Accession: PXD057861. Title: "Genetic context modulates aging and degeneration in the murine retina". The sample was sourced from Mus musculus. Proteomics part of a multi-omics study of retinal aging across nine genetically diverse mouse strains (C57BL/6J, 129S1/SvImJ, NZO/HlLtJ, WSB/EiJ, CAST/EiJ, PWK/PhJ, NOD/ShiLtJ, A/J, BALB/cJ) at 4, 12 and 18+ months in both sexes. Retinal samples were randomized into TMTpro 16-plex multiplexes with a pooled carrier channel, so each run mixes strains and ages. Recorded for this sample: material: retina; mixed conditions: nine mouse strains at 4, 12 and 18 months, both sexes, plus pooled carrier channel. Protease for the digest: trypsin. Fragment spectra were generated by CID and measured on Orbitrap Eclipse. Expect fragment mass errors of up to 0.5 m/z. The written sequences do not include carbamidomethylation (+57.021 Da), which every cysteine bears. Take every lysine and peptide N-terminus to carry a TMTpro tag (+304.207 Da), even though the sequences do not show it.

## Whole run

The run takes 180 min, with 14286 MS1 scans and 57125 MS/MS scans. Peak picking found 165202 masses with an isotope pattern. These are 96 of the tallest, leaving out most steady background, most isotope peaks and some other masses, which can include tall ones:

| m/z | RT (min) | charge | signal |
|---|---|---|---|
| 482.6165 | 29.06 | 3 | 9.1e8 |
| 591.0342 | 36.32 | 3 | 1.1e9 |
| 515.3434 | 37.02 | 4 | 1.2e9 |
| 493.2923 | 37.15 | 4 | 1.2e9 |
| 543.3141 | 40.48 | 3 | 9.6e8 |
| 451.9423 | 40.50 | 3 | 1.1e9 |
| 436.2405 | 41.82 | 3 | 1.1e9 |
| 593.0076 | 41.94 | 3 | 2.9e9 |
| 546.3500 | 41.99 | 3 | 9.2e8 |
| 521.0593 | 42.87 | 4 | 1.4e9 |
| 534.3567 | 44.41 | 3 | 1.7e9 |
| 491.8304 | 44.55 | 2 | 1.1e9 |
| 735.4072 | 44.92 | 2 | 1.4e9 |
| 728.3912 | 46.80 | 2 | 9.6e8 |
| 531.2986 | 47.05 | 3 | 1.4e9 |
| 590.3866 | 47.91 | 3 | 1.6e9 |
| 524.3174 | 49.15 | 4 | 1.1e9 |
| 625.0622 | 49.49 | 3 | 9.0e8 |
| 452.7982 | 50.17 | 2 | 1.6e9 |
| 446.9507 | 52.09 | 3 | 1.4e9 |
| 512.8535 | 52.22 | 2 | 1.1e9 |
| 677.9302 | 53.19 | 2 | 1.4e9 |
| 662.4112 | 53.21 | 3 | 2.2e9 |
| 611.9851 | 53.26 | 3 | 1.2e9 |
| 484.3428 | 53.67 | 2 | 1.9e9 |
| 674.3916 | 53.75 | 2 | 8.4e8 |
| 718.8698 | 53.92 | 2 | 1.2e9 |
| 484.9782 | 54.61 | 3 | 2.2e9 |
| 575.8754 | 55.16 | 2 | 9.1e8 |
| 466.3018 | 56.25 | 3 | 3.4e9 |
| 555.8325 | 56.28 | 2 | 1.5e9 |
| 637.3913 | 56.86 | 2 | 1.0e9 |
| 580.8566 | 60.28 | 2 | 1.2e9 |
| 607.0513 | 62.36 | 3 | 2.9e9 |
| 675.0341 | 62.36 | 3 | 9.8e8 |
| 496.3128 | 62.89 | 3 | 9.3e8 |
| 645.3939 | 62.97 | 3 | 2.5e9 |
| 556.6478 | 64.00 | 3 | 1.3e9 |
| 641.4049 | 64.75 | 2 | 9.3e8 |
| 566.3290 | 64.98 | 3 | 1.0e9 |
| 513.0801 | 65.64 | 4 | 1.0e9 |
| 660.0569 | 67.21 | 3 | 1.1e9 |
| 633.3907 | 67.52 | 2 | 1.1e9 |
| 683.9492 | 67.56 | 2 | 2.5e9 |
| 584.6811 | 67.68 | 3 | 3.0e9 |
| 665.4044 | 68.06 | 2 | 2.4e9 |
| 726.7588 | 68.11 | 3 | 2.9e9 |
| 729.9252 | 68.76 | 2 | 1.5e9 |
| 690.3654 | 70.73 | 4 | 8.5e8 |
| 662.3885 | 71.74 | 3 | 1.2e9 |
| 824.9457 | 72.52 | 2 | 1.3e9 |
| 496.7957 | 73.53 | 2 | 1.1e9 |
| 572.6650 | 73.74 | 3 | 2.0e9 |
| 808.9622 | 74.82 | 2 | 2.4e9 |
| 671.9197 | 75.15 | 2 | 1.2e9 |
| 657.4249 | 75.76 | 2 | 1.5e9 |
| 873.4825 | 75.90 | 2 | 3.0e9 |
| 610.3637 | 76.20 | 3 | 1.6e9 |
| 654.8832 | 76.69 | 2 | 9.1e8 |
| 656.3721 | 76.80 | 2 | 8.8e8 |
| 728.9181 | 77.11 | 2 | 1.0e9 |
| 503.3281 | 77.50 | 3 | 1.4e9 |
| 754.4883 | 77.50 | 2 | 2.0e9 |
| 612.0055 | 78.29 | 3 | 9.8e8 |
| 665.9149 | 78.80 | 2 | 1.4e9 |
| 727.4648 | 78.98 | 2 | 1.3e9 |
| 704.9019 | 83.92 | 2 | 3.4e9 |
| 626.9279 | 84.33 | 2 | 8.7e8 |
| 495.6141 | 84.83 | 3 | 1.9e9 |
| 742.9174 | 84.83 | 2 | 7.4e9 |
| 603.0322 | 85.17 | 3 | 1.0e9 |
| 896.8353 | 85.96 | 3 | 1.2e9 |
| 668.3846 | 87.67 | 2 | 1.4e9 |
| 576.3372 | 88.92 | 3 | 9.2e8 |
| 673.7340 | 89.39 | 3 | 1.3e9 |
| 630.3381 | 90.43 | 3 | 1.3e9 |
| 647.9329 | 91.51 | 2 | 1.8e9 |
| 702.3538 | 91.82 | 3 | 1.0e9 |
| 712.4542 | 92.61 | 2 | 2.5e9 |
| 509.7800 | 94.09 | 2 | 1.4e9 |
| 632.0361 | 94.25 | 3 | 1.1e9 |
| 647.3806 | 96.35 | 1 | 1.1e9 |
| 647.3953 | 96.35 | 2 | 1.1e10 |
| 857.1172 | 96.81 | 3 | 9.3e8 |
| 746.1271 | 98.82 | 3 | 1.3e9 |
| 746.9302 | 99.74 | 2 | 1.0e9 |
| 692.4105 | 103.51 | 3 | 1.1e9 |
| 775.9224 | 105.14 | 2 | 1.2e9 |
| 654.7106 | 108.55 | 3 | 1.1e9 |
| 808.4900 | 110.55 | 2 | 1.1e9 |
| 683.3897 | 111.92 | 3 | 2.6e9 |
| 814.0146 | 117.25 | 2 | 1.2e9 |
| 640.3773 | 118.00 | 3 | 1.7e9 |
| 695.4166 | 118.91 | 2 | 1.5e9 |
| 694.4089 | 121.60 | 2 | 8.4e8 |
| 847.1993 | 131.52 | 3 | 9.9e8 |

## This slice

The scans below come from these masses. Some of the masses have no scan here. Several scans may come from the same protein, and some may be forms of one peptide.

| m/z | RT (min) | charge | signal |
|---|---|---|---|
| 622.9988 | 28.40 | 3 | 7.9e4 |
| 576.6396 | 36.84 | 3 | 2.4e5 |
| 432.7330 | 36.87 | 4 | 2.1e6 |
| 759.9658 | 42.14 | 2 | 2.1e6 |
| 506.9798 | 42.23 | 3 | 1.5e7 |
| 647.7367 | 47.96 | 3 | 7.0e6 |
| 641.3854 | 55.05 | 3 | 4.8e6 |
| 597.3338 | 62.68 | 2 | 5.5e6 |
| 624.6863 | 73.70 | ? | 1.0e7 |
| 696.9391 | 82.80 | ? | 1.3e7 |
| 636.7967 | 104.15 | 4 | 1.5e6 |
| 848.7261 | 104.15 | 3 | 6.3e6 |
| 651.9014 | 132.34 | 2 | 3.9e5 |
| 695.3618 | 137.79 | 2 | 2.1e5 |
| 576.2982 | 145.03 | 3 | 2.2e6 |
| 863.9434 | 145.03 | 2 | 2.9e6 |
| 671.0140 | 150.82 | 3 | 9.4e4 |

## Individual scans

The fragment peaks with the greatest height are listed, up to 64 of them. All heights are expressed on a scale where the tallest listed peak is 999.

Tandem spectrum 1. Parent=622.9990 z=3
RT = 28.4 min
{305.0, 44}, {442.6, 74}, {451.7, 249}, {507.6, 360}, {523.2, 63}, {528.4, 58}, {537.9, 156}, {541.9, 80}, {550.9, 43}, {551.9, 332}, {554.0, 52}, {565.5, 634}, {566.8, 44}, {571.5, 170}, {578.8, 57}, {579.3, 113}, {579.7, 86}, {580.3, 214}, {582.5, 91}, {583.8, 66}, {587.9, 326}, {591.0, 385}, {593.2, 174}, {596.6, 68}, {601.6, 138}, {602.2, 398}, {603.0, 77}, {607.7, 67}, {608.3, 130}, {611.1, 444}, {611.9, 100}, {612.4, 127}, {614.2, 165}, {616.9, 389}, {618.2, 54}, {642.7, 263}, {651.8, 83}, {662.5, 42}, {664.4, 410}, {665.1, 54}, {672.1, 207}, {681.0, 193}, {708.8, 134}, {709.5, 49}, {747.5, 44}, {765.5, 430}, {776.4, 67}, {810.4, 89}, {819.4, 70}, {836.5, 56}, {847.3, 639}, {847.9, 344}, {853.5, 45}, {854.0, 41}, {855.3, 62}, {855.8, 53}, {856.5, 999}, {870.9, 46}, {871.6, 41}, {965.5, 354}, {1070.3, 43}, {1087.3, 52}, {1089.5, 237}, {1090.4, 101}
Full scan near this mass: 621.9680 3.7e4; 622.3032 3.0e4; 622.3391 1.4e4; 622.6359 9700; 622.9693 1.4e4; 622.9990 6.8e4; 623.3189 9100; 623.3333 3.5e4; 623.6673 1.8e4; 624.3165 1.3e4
Ranked matches:
1) SDGQGSEHTVNK (prob. 99%)
Protein: Carbonic anhydrase 2 (Ca2, P00920)
Annotated peaks: 551.9 [b(8)++] | 565.5 [y(2)+] | 593.2 [b(9)-H2O++] | 602.2 [b(9)++] | 651.8 [b(10)++] | 664.4 [y(3)+] | 672.1 [y(10)-H2O++] | 681.0 [y(10)++] | 708.8 [b(11)++] | 747.5 [y(4)-H2O+] | 765.5 [y(4)+] | 836.5 [b(6)+] | 965.5 [b(7)+]

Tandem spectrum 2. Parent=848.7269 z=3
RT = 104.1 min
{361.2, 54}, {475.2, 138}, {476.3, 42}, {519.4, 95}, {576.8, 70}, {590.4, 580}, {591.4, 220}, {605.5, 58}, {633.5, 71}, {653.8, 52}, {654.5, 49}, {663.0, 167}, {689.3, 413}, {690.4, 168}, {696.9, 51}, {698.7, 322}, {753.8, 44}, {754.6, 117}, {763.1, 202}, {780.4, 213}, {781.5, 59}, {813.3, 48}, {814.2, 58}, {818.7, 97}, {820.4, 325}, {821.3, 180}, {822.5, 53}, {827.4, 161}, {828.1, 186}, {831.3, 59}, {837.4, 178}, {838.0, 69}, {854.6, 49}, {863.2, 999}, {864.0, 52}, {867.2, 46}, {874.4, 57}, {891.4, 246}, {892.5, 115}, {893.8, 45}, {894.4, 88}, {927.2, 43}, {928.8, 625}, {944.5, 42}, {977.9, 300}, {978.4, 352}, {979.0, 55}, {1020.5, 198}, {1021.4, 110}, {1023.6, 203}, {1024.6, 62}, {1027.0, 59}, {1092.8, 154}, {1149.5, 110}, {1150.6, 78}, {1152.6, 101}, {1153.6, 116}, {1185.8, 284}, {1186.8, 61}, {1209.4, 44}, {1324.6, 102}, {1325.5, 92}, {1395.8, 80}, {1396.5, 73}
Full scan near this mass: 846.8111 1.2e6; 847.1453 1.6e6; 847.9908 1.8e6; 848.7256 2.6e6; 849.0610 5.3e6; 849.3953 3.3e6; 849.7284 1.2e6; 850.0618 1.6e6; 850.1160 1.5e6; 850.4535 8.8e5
Ranked matches:
1) TLNFNEEGDAEEAMVDNWR (prob. 99%)
Protein: Carbonic anhydrase 2 (Ca2, P00920)
Annotated peaks: 361.2 [y(2)+] | 475.2 [y(3)+] | 476.3 [y(3)+ 13C] | 519.4 [b(2)+] | 590.4 [y(4)+] | 591.4 [y(4)+ 13C] | 633.5 [b(3)+] | 653.8 [b(9)-H2O++] | 663.0 [b(9)++] | 689.3 [y(5)+] | 690.4 [y(5)+ 13C] | 696.9 [y(12)++] | 698.7 [b(10)++] | 753.8 [b(11)-H2O++] | 763.1 [b(11)++] | 780.4 [b(4)+] | 781.5 [b(4)+ 13C] | 818.7 [b(12)-H2O++] | 820.4 [y(6)+] | 821.3 [y(6)+ 13C] | 827.4 [b(12)++] | 863.2 [b(13)++] | 891.4 [y(7)+] | 892.5 [y(7)+ 13C] | 894.4 [b(5)+] | 928.8 [b(14)++] | 978.4 [b(15)++] | 1020.5 [y(8)+] | 1021.4 [y(8)+ 13C] | 1023.6 [b(6)+] | 1024.6 [b(6)+ 13C] | 1092.8 [b(17)++] | 1149.5 [y(9)+] | 1150.6 [y(9)+ 13C] | 1152.6 [b(7)+] | 1185.8 [b(18)++] | 1324.6 [b(9)+] | 1325.5 [b(9)+ 13C] | 1395.8 [b(10)+]

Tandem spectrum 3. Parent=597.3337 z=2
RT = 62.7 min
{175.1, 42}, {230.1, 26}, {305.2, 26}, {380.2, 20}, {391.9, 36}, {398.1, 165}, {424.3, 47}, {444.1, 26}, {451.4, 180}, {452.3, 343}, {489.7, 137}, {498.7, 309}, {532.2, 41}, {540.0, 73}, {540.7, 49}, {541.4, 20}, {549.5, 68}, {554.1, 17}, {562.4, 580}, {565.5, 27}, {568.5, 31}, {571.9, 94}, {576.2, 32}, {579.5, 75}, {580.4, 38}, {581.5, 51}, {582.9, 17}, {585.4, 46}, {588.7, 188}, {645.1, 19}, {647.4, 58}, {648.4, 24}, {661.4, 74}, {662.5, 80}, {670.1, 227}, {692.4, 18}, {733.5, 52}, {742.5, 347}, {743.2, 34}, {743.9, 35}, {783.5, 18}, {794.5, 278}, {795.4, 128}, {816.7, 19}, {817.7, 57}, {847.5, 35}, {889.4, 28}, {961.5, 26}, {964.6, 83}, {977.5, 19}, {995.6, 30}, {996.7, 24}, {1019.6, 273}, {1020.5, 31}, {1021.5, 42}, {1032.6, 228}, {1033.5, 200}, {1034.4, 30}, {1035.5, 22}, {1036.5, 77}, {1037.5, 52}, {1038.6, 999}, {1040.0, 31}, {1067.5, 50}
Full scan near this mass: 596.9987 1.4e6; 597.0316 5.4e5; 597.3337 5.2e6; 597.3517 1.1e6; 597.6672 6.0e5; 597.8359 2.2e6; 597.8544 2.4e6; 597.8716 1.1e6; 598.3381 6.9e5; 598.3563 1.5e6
Ranked matches:
1) FPIANGDR (prob. 99%)
Protein: Carbonic anhydrase 2 (Ca2, P00920)
Annotated peaks: 175.1 [y(1)+] | 424.3 [a(1)+] | 452.3 [b(1)+] | 532.2 [y(5)+] | 549.5 [b(2)+] | 588.7 [p-H2O++] | 662.5 [b(3)+] | 733.5 [b(4)+] | 742.5 [y(7)+] | 847.5 [b(5)+] | 1019.6 [b(7)+] | 1020.5 [b(7)+ 13C]

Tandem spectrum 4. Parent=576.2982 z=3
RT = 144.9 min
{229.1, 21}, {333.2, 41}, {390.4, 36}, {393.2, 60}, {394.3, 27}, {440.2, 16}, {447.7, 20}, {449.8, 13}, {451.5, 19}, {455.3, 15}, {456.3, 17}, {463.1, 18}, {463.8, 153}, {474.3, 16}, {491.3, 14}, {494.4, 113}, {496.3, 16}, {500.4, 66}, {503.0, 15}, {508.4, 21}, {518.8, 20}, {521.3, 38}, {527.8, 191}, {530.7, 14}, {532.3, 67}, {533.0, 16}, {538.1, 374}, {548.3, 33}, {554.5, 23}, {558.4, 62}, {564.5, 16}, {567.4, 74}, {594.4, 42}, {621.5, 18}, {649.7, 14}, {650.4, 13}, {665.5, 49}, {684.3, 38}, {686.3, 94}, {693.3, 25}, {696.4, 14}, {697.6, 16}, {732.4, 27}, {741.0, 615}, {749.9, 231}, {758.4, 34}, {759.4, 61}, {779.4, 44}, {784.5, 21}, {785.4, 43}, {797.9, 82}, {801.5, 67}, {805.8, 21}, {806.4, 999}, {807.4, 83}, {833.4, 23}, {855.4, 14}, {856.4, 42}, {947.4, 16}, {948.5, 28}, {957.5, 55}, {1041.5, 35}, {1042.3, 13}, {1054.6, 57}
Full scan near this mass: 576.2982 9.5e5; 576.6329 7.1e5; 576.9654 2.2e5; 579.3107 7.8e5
Ranked matches:
1) AAFANFDPCSLLP (prob. 90%)
Protein: Carbonic anhydrase 2 (Ca2, P00920)
Annotated peaks: 229.1 [y(2)+] | 463.8 [b(6)++] | 521.3 [b(7)++] | 594.4 [b(3)+] | 665.5 [b(4)+] | 684.3 [b(10)-H2O++] | 686.3 [y(6)+] | 693.3 [b(10)++] | 741.0 [b(11)-H2O++] | 749.9 [b(11)++] | 779.4 [b(5)+] | 801.5 [y(7)+] | 806.4 [b(12)++] | 948.5 [y(8)+] | 1041.5 [b(7)+]

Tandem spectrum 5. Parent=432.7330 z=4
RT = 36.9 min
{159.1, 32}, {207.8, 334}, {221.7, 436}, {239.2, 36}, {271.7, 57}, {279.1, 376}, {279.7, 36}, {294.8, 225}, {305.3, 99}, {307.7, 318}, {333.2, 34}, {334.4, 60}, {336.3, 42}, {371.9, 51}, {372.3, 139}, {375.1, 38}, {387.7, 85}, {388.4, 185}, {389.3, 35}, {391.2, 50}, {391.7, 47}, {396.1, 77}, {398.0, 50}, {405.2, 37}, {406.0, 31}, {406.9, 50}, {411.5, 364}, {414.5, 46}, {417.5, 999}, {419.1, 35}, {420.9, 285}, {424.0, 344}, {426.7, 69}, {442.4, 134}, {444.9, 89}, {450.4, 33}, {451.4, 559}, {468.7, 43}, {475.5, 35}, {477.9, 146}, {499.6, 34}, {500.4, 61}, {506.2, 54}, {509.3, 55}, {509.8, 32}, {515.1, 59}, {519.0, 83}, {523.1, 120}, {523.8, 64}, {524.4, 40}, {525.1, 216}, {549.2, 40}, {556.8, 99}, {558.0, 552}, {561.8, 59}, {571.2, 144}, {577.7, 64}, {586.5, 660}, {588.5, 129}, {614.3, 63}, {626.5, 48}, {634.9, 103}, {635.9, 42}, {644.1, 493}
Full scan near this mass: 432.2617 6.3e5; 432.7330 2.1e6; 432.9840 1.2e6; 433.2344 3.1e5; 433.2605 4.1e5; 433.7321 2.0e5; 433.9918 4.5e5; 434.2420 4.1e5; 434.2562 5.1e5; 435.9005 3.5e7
Ranked matches:
1) HN[Deamidated]GPENWHK (prob. 98%)
Protein: Carbonic anhydrase 2 (Ca2, P00920)
Annotated peaks: 159.1 [imm. W] | 221.7 [b(1)++] | 279.1 [b(2)++] | 294.8 [y(2)++] | 307.7 [b(3)++] | 372.3 [y(6)+++] | 420.9 [b(5)++] | 442.4 [b(1)+] | 444.9 [y(4)++] | 451.4 [y(1)+] | 477.9 [b(6)++] | 558.0 [y(6)++] | 571.2 [b(7)++] | 586.5 [y(7)++ or a(3)+] | 588.5 [y(2)+] | 614.3 [b(3)+] | 634.9 [y(8)-H2O++] | 644.1 [y(8)++]

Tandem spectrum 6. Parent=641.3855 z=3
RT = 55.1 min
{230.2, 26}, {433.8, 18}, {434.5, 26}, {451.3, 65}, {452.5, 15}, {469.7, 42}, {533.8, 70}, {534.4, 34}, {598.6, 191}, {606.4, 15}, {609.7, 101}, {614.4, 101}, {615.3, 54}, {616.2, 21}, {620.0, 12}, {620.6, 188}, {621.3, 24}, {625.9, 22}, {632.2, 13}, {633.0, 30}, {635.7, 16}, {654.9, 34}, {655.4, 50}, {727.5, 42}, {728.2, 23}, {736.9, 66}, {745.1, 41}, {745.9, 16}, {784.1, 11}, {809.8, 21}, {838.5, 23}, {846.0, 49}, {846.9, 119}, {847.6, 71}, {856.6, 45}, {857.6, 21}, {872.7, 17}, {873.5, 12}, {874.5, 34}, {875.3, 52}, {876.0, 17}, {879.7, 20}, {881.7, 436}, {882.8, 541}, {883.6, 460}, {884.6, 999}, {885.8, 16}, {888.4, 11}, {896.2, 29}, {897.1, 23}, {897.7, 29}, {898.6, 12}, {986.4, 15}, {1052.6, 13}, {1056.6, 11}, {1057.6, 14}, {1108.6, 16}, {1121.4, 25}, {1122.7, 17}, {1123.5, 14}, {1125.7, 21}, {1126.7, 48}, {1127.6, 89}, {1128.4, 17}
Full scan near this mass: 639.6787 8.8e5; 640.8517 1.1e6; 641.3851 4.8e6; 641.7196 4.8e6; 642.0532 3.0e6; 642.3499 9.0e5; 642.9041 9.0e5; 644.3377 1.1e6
Ranked matches:
1) EKAEEIYK (prob. 90%)
Protein: Regulator of G-protein signaling 9 (Rgs9, O54828)
Annotated peaks: 451.3 [y(1)+] | 452.5 [y(1)+ 13C] | 533.8 [b(4)++] | 598.6 [b(5)++] | 614.4 [y(2)+] | 615.3 [y(2)+ 13C] | 654.9 [b(6)++] | 727.5 [y(3)+] | 745.1 [y(7)++] | 856.6 [y(4)+] | 857.6 [y(4)+ 13C] | 1056.6 [y(6)+]

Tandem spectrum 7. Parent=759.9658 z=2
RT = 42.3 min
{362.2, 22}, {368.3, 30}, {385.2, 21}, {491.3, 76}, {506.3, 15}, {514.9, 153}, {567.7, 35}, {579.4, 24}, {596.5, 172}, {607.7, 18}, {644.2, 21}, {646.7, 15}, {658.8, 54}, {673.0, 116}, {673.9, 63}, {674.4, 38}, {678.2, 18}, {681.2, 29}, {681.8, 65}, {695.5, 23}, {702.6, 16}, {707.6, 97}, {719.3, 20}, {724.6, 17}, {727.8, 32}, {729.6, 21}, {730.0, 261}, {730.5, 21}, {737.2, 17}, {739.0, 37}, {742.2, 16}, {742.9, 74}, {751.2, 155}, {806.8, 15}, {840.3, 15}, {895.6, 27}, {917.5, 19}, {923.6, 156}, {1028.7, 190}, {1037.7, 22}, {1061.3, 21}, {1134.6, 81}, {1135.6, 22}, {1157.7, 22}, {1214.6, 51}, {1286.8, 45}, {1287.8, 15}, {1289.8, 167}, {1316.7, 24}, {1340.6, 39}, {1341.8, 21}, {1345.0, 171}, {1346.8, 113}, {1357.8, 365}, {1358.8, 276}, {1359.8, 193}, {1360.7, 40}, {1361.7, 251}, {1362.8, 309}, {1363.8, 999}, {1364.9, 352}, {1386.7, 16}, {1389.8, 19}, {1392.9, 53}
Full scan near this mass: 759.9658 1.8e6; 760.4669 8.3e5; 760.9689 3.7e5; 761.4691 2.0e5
Ranked matches:
1) GEKPNPLR (prob. 95%)
Protein: Platelet-activating factor acetylhydrolase IB subunit alpha2 (Pafah1b2, Q61206)
Annotated peaks: 362.2 [b(1)+] | 368.3 [y(3)-NH3+] | 385.2 [y(3)+] | 491.3 [b(2)+] | 514.9 [y(6)++] | 596.5 [y(5)+] | 673.0 [b(7)++] | 751.2 [p-H2O++] | 895.6 [a(3)+] | 923.6 [b(3)+] | 1028.7 [y(6)+] | 1134.6 [b(5)+] | 1135.6 [b(5)+ 13C] | 1157.7 [y(7)+] | 1345.0 [b(7)+]

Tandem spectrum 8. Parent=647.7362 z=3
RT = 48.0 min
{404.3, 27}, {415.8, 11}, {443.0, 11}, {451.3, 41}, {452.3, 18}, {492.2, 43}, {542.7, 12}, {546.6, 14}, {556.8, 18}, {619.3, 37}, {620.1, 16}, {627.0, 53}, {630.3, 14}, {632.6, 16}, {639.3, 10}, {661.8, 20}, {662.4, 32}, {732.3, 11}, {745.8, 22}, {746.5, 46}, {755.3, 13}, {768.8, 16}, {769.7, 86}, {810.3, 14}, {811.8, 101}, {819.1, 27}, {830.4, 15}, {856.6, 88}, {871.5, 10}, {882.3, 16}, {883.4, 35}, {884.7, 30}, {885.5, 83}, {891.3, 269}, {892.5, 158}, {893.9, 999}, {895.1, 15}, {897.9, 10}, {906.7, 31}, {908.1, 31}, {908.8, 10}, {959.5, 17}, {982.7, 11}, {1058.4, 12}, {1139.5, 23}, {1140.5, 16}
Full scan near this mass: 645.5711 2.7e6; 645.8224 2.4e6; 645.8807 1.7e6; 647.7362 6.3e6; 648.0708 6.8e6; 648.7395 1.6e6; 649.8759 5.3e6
Ranked matches:
1) VTNPNEVKK (prob. 90%)
Protein: Regulator of G-protein signaling 9 (Rgs9, O54828)
Annotated peaks: 404.3 [b(1)+] | 451.3 [y(1)+] | 619.3 [b(3)+] | 662.4 [y(6)++] | 769.7 [y(8)++] | 959.5 [b(6)+]

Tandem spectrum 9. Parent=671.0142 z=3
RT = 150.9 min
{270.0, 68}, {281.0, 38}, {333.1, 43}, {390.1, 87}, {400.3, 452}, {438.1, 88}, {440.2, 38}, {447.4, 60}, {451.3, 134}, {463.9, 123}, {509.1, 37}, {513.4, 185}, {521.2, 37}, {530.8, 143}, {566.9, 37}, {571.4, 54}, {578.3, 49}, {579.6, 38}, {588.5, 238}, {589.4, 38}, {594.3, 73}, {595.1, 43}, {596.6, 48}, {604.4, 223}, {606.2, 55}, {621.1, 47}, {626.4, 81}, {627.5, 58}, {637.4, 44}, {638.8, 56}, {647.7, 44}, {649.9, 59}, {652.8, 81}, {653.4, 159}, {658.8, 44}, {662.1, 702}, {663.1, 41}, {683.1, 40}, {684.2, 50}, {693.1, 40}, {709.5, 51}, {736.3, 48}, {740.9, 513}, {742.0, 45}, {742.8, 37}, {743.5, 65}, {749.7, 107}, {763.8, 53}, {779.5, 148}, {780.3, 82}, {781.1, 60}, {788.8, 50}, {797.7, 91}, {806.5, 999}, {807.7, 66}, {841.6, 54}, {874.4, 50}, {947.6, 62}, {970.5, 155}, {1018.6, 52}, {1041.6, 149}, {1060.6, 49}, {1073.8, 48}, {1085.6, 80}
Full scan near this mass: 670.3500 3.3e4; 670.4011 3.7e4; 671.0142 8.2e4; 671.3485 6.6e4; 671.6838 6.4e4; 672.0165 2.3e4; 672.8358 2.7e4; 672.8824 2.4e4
Against scan 4, the neutral mass is about 284.15 Da heavier. Shared peaks include scan 4's b(3)+, b(5)+, b(6)++, b(7)+, b(11)++ and b(12)++. Moved by the same mass: that scan's y(2)+ to 513.4 (y(5)+ here), y(6)+ to 970.5 (y(9)+ here), y(7)+ to 1085.6 (y(10)+ here).
Ranked matches:
1) AAFANFDPCSLLPGNL (prob. 99%)
Protein: Carbonic anhydrase 2 (Ca2, P00920)
Annotated peaks: 400.3 [y(4)+] | 447.4 [b(2)+] | 463.9 [b(6)++] | 513.4 [y(5)+] | 594.3 [b(3)+] | 626.4 [y(6)+] | 649.9 [b(9)++] | 740.9 [b(11)-H2O++] | 749.7 [b(11)++] | 779.5 [b(5)+] | 780.3 [b(5)+ 13C] | 797.7 [b(12)-H2O++] | 806.5 [b(12)++] | 970.5 [y(9)+] | 1041.6 [b(7)+] | 1085.6 [y(10)+]

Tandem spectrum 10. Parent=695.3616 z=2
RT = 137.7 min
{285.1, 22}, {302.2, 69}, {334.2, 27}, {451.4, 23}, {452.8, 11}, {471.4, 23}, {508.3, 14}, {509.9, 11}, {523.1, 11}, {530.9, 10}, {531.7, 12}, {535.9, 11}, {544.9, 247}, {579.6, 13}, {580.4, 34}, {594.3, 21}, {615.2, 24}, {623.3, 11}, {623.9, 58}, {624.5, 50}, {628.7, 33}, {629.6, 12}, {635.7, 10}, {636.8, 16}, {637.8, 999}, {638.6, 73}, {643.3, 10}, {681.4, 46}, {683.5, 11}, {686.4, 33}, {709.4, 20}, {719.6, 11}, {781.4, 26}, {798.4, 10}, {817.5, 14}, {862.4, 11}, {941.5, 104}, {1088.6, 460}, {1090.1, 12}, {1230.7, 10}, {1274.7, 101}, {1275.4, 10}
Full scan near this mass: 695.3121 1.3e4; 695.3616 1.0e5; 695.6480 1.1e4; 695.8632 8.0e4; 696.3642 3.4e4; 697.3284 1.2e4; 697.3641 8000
Ranked matches:
1) FQTPYFWP (prob. 99%)
Protein: Regulator of G-protein signaling 9 (Rgs9, O54828) (or a close relative)
Annotated peaks: 285.1 [y(2)-NH3+] | 302.2 [y(2)+] | 580.4 [b(2)+] | 594.3 [y(4)-H2O+] | 681.4 [b(3)+] | 686.4 [p-H2O++] | 941.5 [b(5)+] | 1088.6 [b(6)+] | 1274.7 [b(7)+]

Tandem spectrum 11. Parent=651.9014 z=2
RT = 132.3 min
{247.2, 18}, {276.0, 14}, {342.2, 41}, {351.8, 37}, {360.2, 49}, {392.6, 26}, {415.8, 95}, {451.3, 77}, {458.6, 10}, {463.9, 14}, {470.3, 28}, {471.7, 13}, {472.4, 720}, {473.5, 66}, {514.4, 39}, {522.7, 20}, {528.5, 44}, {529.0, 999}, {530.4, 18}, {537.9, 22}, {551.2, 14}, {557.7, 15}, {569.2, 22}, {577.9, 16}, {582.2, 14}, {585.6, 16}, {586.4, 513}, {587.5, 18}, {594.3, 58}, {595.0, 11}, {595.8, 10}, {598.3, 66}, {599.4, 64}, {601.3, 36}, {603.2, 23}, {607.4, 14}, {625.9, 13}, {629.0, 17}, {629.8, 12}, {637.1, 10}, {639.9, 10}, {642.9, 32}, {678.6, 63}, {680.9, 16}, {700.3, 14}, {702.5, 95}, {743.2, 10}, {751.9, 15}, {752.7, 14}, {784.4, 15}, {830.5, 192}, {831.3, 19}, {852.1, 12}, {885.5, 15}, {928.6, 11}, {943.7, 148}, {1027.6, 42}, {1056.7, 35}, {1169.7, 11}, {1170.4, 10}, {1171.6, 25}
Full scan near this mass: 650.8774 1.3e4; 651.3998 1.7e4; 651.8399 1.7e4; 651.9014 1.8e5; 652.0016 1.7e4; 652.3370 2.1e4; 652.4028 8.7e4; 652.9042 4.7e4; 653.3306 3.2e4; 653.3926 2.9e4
Ranked matches:
1) LANVQLLDI (prob. 99%)
Protein: Platelet-activating factor acetylhydrolase IB subunit alpha2 (Pafah1b2, Q61206)
Annotated peaks: 342.2 [y(3)-H2O+] | 360.2 [y(3)+] | 586.4 [b(3)-NH3+] | 587.5 [b(3)-NH3+ 13C] | 601.3 [y(5)+] | 603.2 [b(3)+] | 642.9 [p-H2O++] | 702.5 [b(4)+] | 830.5 [b(5)+] | 831.3 [b(5)+ 13C] | 943.7 [b(6)+] | 1056.7 [b(7)+] | 1171.6 [b(8)+]

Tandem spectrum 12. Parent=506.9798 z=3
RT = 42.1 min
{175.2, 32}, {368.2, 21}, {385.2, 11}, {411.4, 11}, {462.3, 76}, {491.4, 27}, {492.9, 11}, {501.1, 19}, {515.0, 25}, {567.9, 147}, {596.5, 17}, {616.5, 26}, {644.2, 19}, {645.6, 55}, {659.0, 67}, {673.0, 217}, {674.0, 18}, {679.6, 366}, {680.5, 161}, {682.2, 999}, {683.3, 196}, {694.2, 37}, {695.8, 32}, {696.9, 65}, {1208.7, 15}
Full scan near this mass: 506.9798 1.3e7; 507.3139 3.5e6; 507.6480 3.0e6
The same neutral mass as scan 7, at another charge and at about the same time. Shared peaks include that scan's b(2)+, b(7)++, y(3)+, y(5)+ and y(6)++.
Ranked matches:
1) GEKPNPLR (prob. 99%)
Protein: Platelet-activating factor acetylhydrolase IB subunit alpha2 (Pafah1b2, Q61206)
Annotated peaks: 175.2 [y(1)+] | 368.2 [y(3)-NH3+] | 385.2 [y(3)+] | 462.3 [b(3)++] | 491.4 [b(2)+] | 515.0 [y(6)++] | 567.9 [b(5)++] | 596.5 [y(5)+] | 616.5 [b(6)++] | 673.0 [b(7)++]

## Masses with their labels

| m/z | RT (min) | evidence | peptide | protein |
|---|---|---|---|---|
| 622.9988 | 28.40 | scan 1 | SDGQGSEHTVNK | Ca2 |
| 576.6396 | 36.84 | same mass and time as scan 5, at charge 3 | HN[Deamidated]GPENWHK | Ca2 |
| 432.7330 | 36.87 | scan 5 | HN[Deamidated]GPENWHK | Ca2 |
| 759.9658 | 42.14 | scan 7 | GEKPNPLR | Pafah1b2 |
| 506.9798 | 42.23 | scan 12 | GEKPNPLR | Pafah1b2 |
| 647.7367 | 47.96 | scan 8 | VTNPNEVKK | Rgs9 |
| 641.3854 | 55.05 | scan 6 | EKAEEIYK | Rgs9 |
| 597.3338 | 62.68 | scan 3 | FPIANGDR | Ca2 |
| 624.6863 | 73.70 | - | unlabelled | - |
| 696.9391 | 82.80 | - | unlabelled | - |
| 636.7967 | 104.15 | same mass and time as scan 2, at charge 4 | TLNFNEEGDAEEAMVDNWR | Ca2 |
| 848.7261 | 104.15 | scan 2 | TLNFNEEGDAEEAMVDNWR | Ca2 |
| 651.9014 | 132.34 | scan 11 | LANVQLLDI | Pafah1b2 |
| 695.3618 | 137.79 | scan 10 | FQTPYFWP | Rgs9 (or a close relative) |
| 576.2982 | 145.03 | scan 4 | AAFANFDPCSLLP | Ca2 |
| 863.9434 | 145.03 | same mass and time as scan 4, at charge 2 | AAFANFDPCSLLP | Ca2 |
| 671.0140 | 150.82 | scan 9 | AAFANFDPCSLLPGNL | Ca2 |

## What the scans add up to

- Scans 1, 2, 3, 4, 5 and 9: 6 peptides of Carbonic anhydrase 2 (Ca2, P00920). These scans cover residues 10-18, 20-27, 100-111, 173-188 and 227-245 of its 260 residues.
- Scans 6, 8 and 10: 3 peptides of Regulator of G-protein signaling 9 (Rgs9, O54828). These scans cover residues 103-110, 208-216 and 345-352 of its 675 residues. 1 of the peptides could also come from a close relative.
- Scans 7, 11 and 12: 2 peptides of Platelet-activating factor acetylhydrolase IB subunit alpha2 (Pafah1b2, Q61206). These scans cover residues 143-150 and 167-175 of its 229 residues.